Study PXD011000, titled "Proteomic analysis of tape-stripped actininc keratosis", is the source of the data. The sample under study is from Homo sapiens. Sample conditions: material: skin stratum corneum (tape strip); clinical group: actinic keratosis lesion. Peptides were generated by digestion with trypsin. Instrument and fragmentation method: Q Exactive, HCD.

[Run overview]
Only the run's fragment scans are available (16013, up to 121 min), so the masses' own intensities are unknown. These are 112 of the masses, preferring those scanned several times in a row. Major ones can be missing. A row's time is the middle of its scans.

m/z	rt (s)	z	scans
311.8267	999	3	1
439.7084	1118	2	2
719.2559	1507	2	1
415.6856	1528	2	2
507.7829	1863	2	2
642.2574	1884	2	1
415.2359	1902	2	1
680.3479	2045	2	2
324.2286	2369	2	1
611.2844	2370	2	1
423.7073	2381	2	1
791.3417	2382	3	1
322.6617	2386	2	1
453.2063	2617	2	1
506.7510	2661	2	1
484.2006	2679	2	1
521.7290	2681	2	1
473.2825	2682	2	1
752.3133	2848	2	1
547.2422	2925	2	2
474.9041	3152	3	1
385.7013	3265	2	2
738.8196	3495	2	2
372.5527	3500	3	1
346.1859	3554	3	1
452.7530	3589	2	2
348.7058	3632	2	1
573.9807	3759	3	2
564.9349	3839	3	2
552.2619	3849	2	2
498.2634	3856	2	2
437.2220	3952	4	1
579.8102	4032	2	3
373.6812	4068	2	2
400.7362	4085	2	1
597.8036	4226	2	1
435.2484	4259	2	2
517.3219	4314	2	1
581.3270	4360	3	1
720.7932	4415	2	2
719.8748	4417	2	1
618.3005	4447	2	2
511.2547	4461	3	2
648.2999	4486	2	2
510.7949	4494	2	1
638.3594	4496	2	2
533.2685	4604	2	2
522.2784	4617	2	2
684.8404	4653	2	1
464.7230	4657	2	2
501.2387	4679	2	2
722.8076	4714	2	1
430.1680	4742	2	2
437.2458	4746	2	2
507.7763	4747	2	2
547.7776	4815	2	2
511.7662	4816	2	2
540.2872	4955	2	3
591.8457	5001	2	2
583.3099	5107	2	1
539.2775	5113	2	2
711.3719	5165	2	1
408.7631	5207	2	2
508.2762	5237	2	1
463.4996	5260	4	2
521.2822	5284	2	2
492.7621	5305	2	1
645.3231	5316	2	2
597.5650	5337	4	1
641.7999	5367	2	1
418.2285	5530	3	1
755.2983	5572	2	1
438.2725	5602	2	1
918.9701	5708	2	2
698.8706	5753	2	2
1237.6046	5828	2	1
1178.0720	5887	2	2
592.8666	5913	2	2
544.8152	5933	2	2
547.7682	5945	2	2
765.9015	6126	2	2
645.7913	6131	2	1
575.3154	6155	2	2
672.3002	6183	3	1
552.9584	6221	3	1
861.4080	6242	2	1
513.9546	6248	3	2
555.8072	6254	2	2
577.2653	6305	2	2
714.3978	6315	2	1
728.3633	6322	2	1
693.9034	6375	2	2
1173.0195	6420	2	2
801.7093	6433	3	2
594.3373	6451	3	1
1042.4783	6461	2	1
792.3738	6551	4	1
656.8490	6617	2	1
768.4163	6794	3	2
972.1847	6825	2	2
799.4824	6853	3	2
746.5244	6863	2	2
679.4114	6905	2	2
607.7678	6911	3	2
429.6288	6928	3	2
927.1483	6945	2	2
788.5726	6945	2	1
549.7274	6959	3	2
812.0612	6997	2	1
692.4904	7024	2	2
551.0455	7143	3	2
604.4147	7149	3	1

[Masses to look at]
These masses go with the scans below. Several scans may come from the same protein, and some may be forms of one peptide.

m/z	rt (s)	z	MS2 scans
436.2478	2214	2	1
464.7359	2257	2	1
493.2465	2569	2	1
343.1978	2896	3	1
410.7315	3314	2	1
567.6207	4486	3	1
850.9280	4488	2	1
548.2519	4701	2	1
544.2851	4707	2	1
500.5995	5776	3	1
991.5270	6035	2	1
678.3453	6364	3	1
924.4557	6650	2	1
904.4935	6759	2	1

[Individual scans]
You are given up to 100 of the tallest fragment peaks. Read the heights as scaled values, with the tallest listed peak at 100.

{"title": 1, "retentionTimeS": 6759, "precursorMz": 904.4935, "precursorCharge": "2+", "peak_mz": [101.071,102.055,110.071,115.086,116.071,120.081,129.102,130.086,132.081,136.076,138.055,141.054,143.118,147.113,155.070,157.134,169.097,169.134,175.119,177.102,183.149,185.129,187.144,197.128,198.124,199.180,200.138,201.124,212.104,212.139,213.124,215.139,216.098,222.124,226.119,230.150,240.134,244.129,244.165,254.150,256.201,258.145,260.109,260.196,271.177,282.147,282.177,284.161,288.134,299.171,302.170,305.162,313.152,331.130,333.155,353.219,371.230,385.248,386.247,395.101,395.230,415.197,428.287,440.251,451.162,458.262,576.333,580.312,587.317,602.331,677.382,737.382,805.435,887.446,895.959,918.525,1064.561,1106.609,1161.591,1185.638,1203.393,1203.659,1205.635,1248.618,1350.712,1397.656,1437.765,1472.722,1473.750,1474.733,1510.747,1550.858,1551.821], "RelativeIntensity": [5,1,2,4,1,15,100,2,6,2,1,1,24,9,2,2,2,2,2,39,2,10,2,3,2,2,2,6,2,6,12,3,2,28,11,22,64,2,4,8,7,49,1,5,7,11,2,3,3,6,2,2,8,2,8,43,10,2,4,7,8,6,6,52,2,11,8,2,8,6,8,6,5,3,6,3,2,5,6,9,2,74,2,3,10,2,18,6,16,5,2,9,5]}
Fragment annotation: 147.113 y1 +K, 260.196 y2 +L, 576.333 y6, 677.382 y7 +T, 805.435 y8 +Q, 918.525 y9 +L, 1106.609 y11 +ST, 1203.659 y12 +P, 602.331 y12^2, 1350.712 y13 +F, 1437.765 y14 +S, 1550.858 y15 +L, 258.145 b2 +(cam)-VT, 371.230 b3 +L, 458.262 b4 +S, 130.086 y1-NH3, 1185.638 y12-H2O, 240.134 b2-H2O, 353.219 b3-H2O, 440.251 b4-H2O, 587.317 b5-H2O, 129.102 a1, 230.150 a2, 187.144 TL-CO internal, 197.128 TL-H2O internal, 201.124 LS internal, 215.139 TL internal, 216.098 GTG internal, 284.161 TLS-H2O internal, 302.170 TLS internal, 101.071 immonium Q, 120.081 immonium F
Proposed peptides: {"(cam)-VTLSFPSTLQTGTGTLK": 0.75}
Protein: Puromycin-sensitive aminopeptidase (NPEPPS, P55786) (or a close relative), if the peptide is right

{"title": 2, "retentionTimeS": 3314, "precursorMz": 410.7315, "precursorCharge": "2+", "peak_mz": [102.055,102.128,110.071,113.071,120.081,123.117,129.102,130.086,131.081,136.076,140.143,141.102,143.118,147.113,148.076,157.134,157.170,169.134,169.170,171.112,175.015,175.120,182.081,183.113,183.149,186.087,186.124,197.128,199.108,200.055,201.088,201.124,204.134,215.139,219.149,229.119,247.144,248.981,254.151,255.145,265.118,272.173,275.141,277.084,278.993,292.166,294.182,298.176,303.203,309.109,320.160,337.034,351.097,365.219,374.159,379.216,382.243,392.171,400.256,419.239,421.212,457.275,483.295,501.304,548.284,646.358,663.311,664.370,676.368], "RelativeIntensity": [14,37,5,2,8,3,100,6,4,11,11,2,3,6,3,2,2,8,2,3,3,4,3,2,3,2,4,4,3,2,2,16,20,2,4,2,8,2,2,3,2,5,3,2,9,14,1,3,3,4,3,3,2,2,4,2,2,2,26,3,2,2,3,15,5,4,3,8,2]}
Fragment annotation: 147.113 y1 +K, 204.134 y2 +G, 303.203 y3 +V, 400.256 y4 +P, 501.304 y5 +T, 664.370 y6 +Y, 320.160 b2 +(cam)-VY, 421.212 b3 +T, 130.086 y1-NH3, 186.124 y2-H2O, 382.243 y4-H2O, 483.295 y5-H2O, 646.358 y6-H2O, 129.102 a1, 292.166 a2, 169.134 PV-CO internal, 171.112 TP-CO internal, 197.128 PV internal, 199.108 TP internal, 254.151 PVG internal, 265.118 YT internal, 298.176 TPV internal, 136.076 immonium Y
Proposed peptides: {"(cam)-VYTPVGK": 0.85}
Protein: Puromycin-sensitive aminopeptidase (NPEPPS, P55786) (or a close relative)

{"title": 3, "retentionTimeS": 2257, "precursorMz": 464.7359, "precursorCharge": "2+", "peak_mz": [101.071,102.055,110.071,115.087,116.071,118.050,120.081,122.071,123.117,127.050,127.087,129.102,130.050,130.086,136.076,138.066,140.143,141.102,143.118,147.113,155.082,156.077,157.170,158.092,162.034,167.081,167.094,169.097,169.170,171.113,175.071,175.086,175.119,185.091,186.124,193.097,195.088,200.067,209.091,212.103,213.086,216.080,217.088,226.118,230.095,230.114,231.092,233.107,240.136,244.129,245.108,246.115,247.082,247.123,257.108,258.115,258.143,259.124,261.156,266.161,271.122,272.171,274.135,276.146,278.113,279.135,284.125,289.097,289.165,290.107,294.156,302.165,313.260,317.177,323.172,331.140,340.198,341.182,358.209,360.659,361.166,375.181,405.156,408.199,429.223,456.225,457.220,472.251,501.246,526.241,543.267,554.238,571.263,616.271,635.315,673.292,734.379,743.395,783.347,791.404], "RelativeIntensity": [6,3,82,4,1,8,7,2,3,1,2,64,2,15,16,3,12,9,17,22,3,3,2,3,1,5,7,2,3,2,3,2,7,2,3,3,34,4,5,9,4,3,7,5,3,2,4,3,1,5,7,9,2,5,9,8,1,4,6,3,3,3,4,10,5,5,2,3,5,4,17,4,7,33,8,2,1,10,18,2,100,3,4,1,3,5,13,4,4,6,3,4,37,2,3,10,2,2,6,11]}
Fragment annotation: 147.113 y1 +K, 261.156 y2 +N, 358.209 y3 +P, 472.251 y4 +N, 635.315 y5 +Y, 734.379 y6 +V, 791.404 y7 +G, 195.088 b2 +HG, 294.156 b3 +V, 457.220 b4 +Y, 571.263 b5 +N, 129.102 y1-H2O, 130.086 y1-NH3, 244.129 y2-NH3, 340.198 y3-H2O, 341.182 y3-NH3, 276.146 b3-H2O, 554.238 b5-NH3, 167.094 a2, 266.161 a3, 429.223 a4, 543.267 a5, 456.225 p-NH3^2, 110.071 immonium H, 136.076 immonium Y
Proposed peptides: {"HGVYNPNK": 0.99}
Protein: Malate dehydrogenase, mitochondrial (MDH2, P40926)

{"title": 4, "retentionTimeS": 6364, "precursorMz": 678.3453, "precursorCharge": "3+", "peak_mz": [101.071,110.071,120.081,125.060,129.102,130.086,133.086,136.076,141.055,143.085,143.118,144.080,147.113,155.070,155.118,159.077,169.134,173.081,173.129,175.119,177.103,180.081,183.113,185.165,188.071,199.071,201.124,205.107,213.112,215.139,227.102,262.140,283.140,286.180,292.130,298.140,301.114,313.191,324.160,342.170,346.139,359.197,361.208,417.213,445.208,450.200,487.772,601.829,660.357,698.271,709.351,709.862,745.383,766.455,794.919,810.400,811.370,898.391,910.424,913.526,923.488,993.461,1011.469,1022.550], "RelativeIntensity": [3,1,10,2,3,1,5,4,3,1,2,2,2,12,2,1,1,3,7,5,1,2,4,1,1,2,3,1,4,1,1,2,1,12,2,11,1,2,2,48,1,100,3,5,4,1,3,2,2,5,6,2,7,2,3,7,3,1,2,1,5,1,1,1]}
Fragment annotation: 147.113 y1 +K, 262.140 y2 +D, 361.208 y3 +V, 709.351 y6 +GYQ, 810.400 y7 +T, 923.488 y8 +L, 1022.550 y9 +V, 201.124 b2 +SL, 898.391 b8, 1011.469 b9 +L, 129.102 y1-H2O, 130.086 y1-NH3, 709.862 y12-H2O^2, 183.113 b2-H2O, 993.461 b9-H2O, 173.129 a2, 101.071 immonium Q, 136.076 immonium Y
Proposed peptides: {"SLPGQNE(cam)DLVLTGYQVDK": 0.20, "(cam)-SLPGQNEDLVLTGYQVDK": 0.10, "SLPGQNED(cam)LVLTGYQVDK": 0.10}
Localization is not certain.
Protein: Cystatin-A (CSTA, P01040), if the peptide is right

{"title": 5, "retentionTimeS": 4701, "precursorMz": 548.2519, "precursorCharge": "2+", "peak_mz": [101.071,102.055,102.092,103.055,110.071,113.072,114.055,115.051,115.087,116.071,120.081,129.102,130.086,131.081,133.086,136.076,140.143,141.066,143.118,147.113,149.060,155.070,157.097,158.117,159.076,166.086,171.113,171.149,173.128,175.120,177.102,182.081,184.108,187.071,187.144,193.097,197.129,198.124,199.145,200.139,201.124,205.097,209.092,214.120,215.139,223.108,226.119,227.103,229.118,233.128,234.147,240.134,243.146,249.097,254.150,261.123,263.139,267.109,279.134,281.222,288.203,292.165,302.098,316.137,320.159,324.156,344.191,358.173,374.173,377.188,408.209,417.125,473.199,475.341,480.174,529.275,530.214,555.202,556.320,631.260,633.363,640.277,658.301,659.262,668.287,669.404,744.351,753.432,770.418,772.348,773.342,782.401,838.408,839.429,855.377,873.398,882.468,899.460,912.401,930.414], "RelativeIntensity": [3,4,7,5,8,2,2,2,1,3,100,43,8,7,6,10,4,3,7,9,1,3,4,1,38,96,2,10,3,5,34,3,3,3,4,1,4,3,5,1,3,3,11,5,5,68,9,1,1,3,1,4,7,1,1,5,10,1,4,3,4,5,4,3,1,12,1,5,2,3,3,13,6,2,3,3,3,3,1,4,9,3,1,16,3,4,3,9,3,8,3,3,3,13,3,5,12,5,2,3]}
Fragment annotation: 166.086 y1 +F, 223.108 y2 +G, 324.156 y3 +T, 243.146 b2 +NK, 358.173 b3 +D, 473.199 b4 +D, 659.262 b5 +E(cam), 772.348 b6 +L, 873.398 b7 +T, 930.414 b8 +G, 205.097 y2-H2O, 226.119 b2-NH3, 855.377 b7-H2O, 912.401 b8-H2O, 744.351 a6, 131.081 TG-CO internal, 141.066 TG-H2O internal, 159.076 TG internal, 187.144 LT-CO internal, 197.129 LT-H2O internal, 215.139 LT internal, 302.098 DE(cam) internal, 417.125 DDE(cam) internal, 530.214 DDE(cam)L internal, 120.081 immonium F
Proposed peptides: {"NKDDE(cam)LTGF": 0.70}
Protein: Cystatin-A (CSTA, P01040), if the peptide is right

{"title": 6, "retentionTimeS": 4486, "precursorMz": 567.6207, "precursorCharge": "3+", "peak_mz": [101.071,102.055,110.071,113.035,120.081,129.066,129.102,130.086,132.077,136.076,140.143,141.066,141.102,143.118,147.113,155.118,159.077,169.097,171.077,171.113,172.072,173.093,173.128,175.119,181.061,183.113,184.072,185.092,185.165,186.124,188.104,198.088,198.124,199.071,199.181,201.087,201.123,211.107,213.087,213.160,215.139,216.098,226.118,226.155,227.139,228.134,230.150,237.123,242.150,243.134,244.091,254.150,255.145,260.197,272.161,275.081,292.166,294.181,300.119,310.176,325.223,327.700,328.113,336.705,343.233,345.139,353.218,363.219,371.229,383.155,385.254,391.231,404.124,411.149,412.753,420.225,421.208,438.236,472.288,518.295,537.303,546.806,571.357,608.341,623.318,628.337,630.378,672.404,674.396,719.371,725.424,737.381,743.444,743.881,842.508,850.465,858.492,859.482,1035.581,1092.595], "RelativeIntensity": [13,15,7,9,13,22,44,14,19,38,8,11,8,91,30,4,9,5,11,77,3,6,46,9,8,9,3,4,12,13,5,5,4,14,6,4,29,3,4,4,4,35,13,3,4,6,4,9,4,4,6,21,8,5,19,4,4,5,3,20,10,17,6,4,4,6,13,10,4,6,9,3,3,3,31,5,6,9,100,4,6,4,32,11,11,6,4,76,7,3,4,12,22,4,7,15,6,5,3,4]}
Fragment annotation: 147.113 y1 +K, 310.176 y2 +Y, 438.236 y3 +Q, 537.303 y4 +V, 608.341 y5 +A, 737.381 y6 +E, 850.465 y7 +L, 1035.581 y8 +K(cam), 518.295 y8^2, 1092.595 y9 +G, 546.806 y9^2, 628.337 y10^2 +Y, 216.098 b2 +TN, 345.139 b3 +E, 129.102 y1-H2O, 130.086 y1-NH3, 292.166 y2-H2O, 420.225 y3-H2O, 421.208 y3-NH3, 211.107 y3-NH3^2, 719.371 y6-H2O, 198.088 b2-H2O, 199.071 b2-NH3, 328.113 b3-NH3, 188.104 a2, 101.071 immonium Q, 102.055 immonium E, 136.076 immonium Y
Proposed peptides: {"TNETYGK(cam)LEAVQYK": 0.90}
Protein: Cystatin-A (CSTA, P01040)

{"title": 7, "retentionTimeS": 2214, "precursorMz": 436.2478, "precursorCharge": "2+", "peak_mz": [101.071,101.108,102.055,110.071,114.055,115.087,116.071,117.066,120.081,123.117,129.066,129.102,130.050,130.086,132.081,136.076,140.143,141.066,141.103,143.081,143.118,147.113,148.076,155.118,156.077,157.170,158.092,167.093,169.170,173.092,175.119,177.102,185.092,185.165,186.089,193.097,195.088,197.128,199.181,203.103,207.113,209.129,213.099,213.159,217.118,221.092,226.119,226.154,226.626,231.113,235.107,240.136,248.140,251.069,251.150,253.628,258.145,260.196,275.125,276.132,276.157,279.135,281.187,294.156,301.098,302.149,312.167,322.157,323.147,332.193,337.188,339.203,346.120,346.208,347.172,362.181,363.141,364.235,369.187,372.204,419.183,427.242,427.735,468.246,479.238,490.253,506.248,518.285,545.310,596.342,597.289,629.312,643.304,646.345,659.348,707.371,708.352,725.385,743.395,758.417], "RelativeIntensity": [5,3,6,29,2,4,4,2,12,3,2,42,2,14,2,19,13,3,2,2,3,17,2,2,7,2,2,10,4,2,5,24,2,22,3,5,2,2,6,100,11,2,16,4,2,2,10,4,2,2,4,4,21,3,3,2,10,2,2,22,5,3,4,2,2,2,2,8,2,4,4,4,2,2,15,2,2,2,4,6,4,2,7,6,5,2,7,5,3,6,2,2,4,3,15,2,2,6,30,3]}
Fragment annotation: 147.113 y1 +K, 276.157 y2 +E, 518.285 y4 +LE, 646.345 y5 +Q, 743.395 y6 +P, 372.204 y6^2, 226.154 b2 +KP, 596.342 b5 +QLE, 725.385 b6 +E, 129.102 y1-H2O, 130.086 y1-NH3, 258.145 y2-H2O, 629.312 y5-NH3, 209.129 b2-NH3, 337.188 b3-NH3, 707.371 b6-H2O, 708.352 b6-NH3, 101.108 a1, 427.242 p-H2O^2, 427.735 p-NH3^2, 101.071 immonium Q, 102.055 immonium E
Proposed peptides: {"KPQLEEK": 0.95}
Protein: Cystatin-A (CSTA, P01040)

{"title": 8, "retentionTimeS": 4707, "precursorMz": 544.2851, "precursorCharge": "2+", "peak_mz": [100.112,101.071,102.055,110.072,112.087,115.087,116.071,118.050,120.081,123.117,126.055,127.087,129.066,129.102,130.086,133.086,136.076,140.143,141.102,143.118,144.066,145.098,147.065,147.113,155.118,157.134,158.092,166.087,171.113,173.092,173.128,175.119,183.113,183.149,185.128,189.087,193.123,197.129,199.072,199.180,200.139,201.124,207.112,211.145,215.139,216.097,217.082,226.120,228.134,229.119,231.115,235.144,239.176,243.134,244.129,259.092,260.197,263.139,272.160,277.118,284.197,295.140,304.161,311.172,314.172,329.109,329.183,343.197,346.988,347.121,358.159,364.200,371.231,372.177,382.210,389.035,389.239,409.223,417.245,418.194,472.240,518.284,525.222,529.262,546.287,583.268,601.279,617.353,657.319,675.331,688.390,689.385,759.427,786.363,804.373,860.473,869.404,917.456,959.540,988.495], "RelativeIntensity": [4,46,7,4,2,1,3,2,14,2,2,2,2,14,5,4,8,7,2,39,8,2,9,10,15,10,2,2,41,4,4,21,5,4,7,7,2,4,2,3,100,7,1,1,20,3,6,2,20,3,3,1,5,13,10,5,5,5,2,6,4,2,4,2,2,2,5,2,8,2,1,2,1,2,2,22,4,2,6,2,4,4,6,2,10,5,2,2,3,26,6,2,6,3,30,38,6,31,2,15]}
Fragment annotation: 175.119 y1 +R, 304.161 y2 +E, 417.245 y3 +I, 546.287 y4 +E, 675.331 y5 +E, 804.373 y6 +E, 917.456 y7 +L, 988.495 y8 +A, 171.113 b2 +VA, 284.197 b3 +L, 158.092 y1-NH3, 529.262 y4-NH3, 657.319 y5-H2O, 786.363 y6-H2O, 143.118 a2, 314.172 ALE internal, 372.177 LEE internal, 102.055 immonium E, 112.087 immonium R-NH3
Proposed peptides: {"VALEEEIER": 0.99}
Protein: Heme oxygenase 1 (HMOX1, P09601)

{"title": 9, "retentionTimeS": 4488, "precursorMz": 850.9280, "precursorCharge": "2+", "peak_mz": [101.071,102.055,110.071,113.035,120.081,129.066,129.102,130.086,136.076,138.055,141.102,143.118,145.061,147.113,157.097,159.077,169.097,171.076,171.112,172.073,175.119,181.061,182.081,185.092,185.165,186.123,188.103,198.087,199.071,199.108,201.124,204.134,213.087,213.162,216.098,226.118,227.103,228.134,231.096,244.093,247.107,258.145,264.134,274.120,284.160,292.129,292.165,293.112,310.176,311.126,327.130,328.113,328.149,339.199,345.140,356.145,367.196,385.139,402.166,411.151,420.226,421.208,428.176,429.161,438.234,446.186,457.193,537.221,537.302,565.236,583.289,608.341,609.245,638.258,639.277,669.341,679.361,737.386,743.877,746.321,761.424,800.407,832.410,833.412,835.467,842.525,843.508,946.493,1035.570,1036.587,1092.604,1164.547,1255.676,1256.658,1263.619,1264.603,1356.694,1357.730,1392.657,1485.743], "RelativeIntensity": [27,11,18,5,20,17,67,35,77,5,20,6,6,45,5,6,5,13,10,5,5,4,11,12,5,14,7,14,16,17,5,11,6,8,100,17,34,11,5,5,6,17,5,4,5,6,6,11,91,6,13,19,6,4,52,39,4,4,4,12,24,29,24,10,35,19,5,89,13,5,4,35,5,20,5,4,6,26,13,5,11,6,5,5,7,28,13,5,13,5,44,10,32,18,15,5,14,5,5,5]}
The same neutral mass as scan 6, at another charge and at about the same time. The peaks in common include scan 6's y1, y2, y3, y4, y5, y6, y8 and y9.
Fragment annotation: 147.113 y1 +K, 310.176 y2 +Y, 438.234 y3 +Q, 537.302 y4 +V, 608.341 y5 +A, 737.386 y6 +E, 1035.570 y8 +K(cam)L, 1092.604 y9 +G, 1255.676 y10 +Y, 1356.694 y11 +T, 1485.743 y12 +E, 800.407 y13^2 +N, 216.098 b2 +TN, 345.140 b3 +E, 446.186 b4 +T, 609.245 b5 +Y, 1164.547 b10, 1263.619 b11 +V, 129.102 y1-H2O, 130.086 y1-NH3, 292.165 y2-H2O, 420.226 y3-H2O, 421.208 y3-NH3, 198.087 b2-H2O, 199.071 b2-NH3, 327.130 b3-H2O, 328.113 b3-NH3, 428.176 b4-H2O, 429.161 b4-NH3, 188.103 a2, 143.118 AV-CO internal, 171.112 AV internal, 213.087 ET-H2O internal, 228.134 VQ internal, 231.096 ET internal, 244.093 NE internal, 264.134 QY-CO internal, 292.129 QY internal, 101.071 immonium Q, 102.055 immonium E, 136.076 immonium Y
Proposed peptides: {"TNETYGK(cam)LEAVQYK": 0.70}
Protein: Cystatin-A (CSTA, P01040), if the peptide is right

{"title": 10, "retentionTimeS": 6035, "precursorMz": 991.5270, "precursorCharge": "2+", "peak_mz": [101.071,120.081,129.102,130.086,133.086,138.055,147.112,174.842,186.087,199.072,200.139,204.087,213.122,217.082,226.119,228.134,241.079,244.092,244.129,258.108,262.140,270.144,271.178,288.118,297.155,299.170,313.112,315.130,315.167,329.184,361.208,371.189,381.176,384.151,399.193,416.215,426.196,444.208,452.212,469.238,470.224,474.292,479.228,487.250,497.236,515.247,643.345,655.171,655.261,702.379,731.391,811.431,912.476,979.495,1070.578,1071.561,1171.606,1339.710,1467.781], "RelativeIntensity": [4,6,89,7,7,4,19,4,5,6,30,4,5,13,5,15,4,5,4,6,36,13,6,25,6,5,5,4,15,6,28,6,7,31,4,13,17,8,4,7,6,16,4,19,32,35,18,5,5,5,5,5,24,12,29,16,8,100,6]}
Fragment annotation: 147.112 y1 +K, 262.140 y2 +D, 361.208 y3 +V, 474.292 y4 +I, 731.391 y6 +QE, 1070.578 y9 +PEI, 1171.606 y10 +T, 1339.710 y12 +PA, 228.134 b3 +GGL, 315.167 b4 +S, 444.208 b5 +E, 515.247 b6 +A, 643.345 b7 +K, 811.431 b9 +PA, 912.476 b10 +T, 129.102 y1-H2O, 130.086 y1-NH3, 244.129 y2-H2O, 297.155 b4-H2O, 426.196 b5-H2O, 497.236 b6-H2O, 200.139 a3, 416.215 a5, 487.250 a6, 199.072 SE-H2O internal, 217.082 SE internal, 258.108 QE internal, 270.144 PAT internal, 288.118 SEA internal, 329.184 EAK internal, 101.071 immonium Q
Proposed peptides: {"GGLSEAKPATPEIQEIVDK": 0.99}
Protein: Cystatin-A (CSTA, P01040)

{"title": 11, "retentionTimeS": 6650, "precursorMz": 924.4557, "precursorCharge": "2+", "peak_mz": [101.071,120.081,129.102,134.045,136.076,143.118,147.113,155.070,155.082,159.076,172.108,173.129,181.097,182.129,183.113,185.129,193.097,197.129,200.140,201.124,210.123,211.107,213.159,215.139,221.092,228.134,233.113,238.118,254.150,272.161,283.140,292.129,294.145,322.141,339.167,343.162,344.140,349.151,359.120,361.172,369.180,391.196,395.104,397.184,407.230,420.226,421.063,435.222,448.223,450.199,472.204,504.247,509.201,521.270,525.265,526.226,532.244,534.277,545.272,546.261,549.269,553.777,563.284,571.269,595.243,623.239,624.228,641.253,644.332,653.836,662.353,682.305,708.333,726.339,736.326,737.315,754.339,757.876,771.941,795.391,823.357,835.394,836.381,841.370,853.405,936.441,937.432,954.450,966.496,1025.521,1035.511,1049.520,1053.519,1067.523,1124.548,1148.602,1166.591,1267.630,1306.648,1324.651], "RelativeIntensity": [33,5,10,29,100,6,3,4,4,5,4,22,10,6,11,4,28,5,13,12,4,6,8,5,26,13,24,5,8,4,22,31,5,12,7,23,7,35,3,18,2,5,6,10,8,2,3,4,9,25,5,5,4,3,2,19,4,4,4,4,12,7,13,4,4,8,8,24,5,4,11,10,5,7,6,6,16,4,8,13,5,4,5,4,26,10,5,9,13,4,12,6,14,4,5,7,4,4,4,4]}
Fragment annotation: 134.045 y1 +D, 233.113 y2 +V, 361.172 y3 +Q, 682.305 y6 +TGY, 795.391 y7 +L, 201.124 b2 +SL, 726.339 b7, 841.370 b8 +D, 954.450 b9 +L, 1053.519 b10 +V, 1166.591 b11 +L, 343.162 y3-H2O, 344.140 y3-NH3, 183.113 b2-H2O, 708.333 b7-H2O, 823.357 b8-H2O, 936.441 b9-H2O, 937.432 b9-NH3, 1035.511 b10-H2O, 1148.602 b11-H2O, 1306.648 b13-H2O, 173.129 a2, 1025.521 a10, 254.150 LTG-H2O internal, 272.161 LTG internal, 283.140 PGQ internal, 322.141 TGY internal, 349.151 GYQ internal, 359.120 NED internal, 391.196 YQV internal, 397.184 PGQN internal, 435.222 LTGY internal, 450.199 TGYQ internal, 472.204 NEDL internal, 526.226 PGQNE internal, 641.253 PGQNED internal, 101.071 immonium Q, 136.076 immonium Y
Proposed peptides: {"SLPGQNEDLVLTGYQVD": 0.99}
Protein: Cystatin-A (CSTA, P01040)

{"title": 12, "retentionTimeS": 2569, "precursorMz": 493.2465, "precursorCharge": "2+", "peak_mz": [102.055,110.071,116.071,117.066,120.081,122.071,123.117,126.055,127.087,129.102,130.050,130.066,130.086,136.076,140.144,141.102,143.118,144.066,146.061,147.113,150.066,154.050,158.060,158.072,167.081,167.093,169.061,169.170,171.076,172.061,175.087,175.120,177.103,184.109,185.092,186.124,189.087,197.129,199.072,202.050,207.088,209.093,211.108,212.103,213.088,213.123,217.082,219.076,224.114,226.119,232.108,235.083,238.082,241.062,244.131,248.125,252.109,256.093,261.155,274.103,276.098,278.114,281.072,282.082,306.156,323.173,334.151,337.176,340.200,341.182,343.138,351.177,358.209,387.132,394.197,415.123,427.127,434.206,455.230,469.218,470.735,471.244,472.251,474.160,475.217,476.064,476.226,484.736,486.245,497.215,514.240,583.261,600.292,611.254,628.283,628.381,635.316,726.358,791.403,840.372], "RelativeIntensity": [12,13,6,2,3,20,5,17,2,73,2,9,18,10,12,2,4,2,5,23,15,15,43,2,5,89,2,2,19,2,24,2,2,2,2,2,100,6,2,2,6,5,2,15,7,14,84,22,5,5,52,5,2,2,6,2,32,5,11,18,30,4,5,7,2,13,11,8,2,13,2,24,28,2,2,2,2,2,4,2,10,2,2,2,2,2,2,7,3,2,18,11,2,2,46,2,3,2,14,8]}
Against scan 3, the neutral mass is about 57.02 Da heavier. Shared peaks include scan 3's y1, y2, y3, y4, y5 and y7. Moved by the same mass: scan 3's b2 to 252.109, b3 to 351.177, b4 to 514.240, b5 to 628.283.
Fragment annotation: 147.113 y1 +K, 261.155 y2 +N, 358.209 y3 +P, 472.251 y4 +N, 635.316 y5 +Y, 791.403 y7 +GV, 252.109 b2 +(cam)-HG, 351.177 b3 +V, 514.240 b4 +Y, 628.283 b5 +N, 129.102 y1-H2O, 130.086 y1-NH3, 244.131 y2-NH3, 340.200 y3-H2O, 341.182 y3-NH3, 455.230 y4-NH3, 611.254 b5-NH3, 167.093 a1, 224.114 a2, 486.245 a4, 600.292 a5, 484.736 p-NH3^2, 434.206 GVYN internal, 110.071 immonium H, 136.076 immonium Y
Proposed peptides: {"(cam)-HGVYNPNK": 0.60, "H(cam)GVYNPNK": 0.30}
Localization is not certain.
Protein: Malate dehydrogenase, mitochondrial (MDH2, P40926)

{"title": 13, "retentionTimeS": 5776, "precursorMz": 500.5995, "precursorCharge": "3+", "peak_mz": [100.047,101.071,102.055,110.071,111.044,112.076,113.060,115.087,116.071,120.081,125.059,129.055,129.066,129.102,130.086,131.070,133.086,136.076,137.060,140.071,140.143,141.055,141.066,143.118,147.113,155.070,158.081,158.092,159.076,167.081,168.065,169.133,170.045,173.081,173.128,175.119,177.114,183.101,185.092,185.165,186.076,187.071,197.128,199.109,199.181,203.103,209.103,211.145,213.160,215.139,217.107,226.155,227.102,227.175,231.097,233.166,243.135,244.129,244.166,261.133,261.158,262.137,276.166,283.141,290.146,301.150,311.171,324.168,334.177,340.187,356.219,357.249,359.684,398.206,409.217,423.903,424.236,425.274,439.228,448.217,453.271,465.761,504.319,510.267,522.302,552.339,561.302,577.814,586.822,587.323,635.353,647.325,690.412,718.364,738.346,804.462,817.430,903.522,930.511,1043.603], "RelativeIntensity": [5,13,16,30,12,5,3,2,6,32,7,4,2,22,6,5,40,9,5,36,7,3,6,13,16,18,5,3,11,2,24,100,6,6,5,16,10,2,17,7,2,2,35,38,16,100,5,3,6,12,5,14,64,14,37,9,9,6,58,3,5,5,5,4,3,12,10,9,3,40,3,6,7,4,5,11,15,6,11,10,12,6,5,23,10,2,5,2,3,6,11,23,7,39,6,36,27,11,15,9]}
Fragment annotation: 175.119 y1 +R, 276.166 y2 +T, 439.228 y3 +Y, 510.267 y4 +A, 647.325 y5 +H, 324.168 y5^2, 718.364 y6 +A, 359.684 y6^2, 817.430 y7 +V, 409.217 y7^2, 930.511 y8 +L, 465.761 y8^2, 1043.603 y9 +L, 522.302 y9^2, 586.822 y10^2 +E, 635.353 y11^2 +P, 423.903 y11^3, 231.097 b2 +TE, 158.092 y1-NH3, 577.814 y10-H2O^2, 203.103 a2, 340.187 PEL internal, 356.219 ELL internal, 453.271 PELL internal, 552.339 PELLV internal, 102.055 immonium E, 110.071 immonium H, 136.076 immonium Y, 424.236 y11^3 iso1
Proposed peptides: {"TEPELLVAHAYTR": 0.99}
Protein: Heme oxygenase 1 (HMOX1, P09601)

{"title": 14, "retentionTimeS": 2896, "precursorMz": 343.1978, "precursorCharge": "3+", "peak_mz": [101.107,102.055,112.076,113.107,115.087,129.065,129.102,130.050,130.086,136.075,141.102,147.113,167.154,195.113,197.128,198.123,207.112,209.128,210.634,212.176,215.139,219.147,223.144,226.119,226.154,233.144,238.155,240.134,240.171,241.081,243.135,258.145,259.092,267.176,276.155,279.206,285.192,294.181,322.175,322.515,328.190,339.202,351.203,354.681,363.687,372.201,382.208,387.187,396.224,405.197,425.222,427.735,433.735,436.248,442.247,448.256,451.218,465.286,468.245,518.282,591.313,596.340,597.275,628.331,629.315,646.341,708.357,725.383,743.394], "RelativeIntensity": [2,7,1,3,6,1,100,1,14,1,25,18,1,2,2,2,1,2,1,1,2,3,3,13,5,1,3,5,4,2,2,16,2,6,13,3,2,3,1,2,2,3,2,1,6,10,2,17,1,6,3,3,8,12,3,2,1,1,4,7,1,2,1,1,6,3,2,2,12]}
Against scan 7, the neutral mass is about 156.09 Da heavier. The peaks in common include scan 7's y1, y2, y4, y5, y6 and y6^2.
Fragment annotation: 147.113 y1 +K, 276.155 y2 +E, 405.197 y3 +E, 518.282 y4 +L, 646.341 y5 +Q, 743.394 y6 +P, 372.201 y6^2, 436.248 y7^2 +K, 285.192 b2 +(cam)-VK, 130.086 y1-NH3, 258.145 y2-H2O, 387.187 y3-H2O, 628.331 y5-H2O, 629.315 y5-NH3, 725.383 y6-H2O, 363.687 y6-NH3^2, 427.735 y7-NH3^2, 129.102 a1, 198.123 PQ-CO internal, 215.139 LE-CO internal, 226.119 PQ internal, 226.154 KP internal, 241.081 EE-H2O internal, 243.135 LE internal, 259.092 EE internal, 339.202 PQL internal, 468.245 PQLE internal, 101.107 immonium K, 102.055 immonium E
Proposed peptides: {"(cam)-VKPQLEEK": 0.90}
Protein: Cystatin-A (CSTA, P01040)

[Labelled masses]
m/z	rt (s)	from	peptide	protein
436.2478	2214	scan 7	KPQLEEK	CSTA
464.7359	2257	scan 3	HGVYNPNK	MDH2
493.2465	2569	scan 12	(cam)-HGVYNPNK (site uncertain)	MDH2
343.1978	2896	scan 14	(cam)-VKPQLEEK	CSTA
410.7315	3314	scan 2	(cam)-VYTPVGK	NPEPPS (or a close relative)
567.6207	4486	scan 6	TNETYGK(cam)LEAVQYK	CSTA
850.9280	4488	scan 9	TNETYGK(cam)LEAVQYK (uncertain)	CSTA, if the peptide is right
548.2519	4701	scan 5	NKDDE(cam)LTGF (uncertain)	CSTA, if the peptide is right
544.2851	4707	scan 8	VALEEEIER	HMOX1
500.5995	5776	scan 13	TEPELLVAHAYTR	HMOX1
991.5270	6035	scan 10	GGLSEAKPATPEIQEIVDK	CSTA
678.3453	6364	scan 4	SLPGQNE(cam)DLVLTGYQVDK (only a guess)	CSTA, if the peptide is right
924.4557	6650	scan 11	SLPGQNEDLVLTGYQVD	CSTA
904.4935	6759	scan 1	(cam)-VTLSFPSTLQTGTGTLK (uncertain)	NPEPPS (or a close relative), if the peptide is right

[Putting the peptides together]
- Scans 6, 7, 10, 11 and 14: 5 peptides of Cystatin-A (CSTA, P01040). These scans cover residues 4-44 and 72-88 of its 98 residues. Scans 4, 5 and 9 may belong here too.
- Scans 8 and 13: 2 peptides of Heme oxygenase 1 (HMOX1, P09601). These scans cover residues 59-67 and 124-136 of its 288 residues.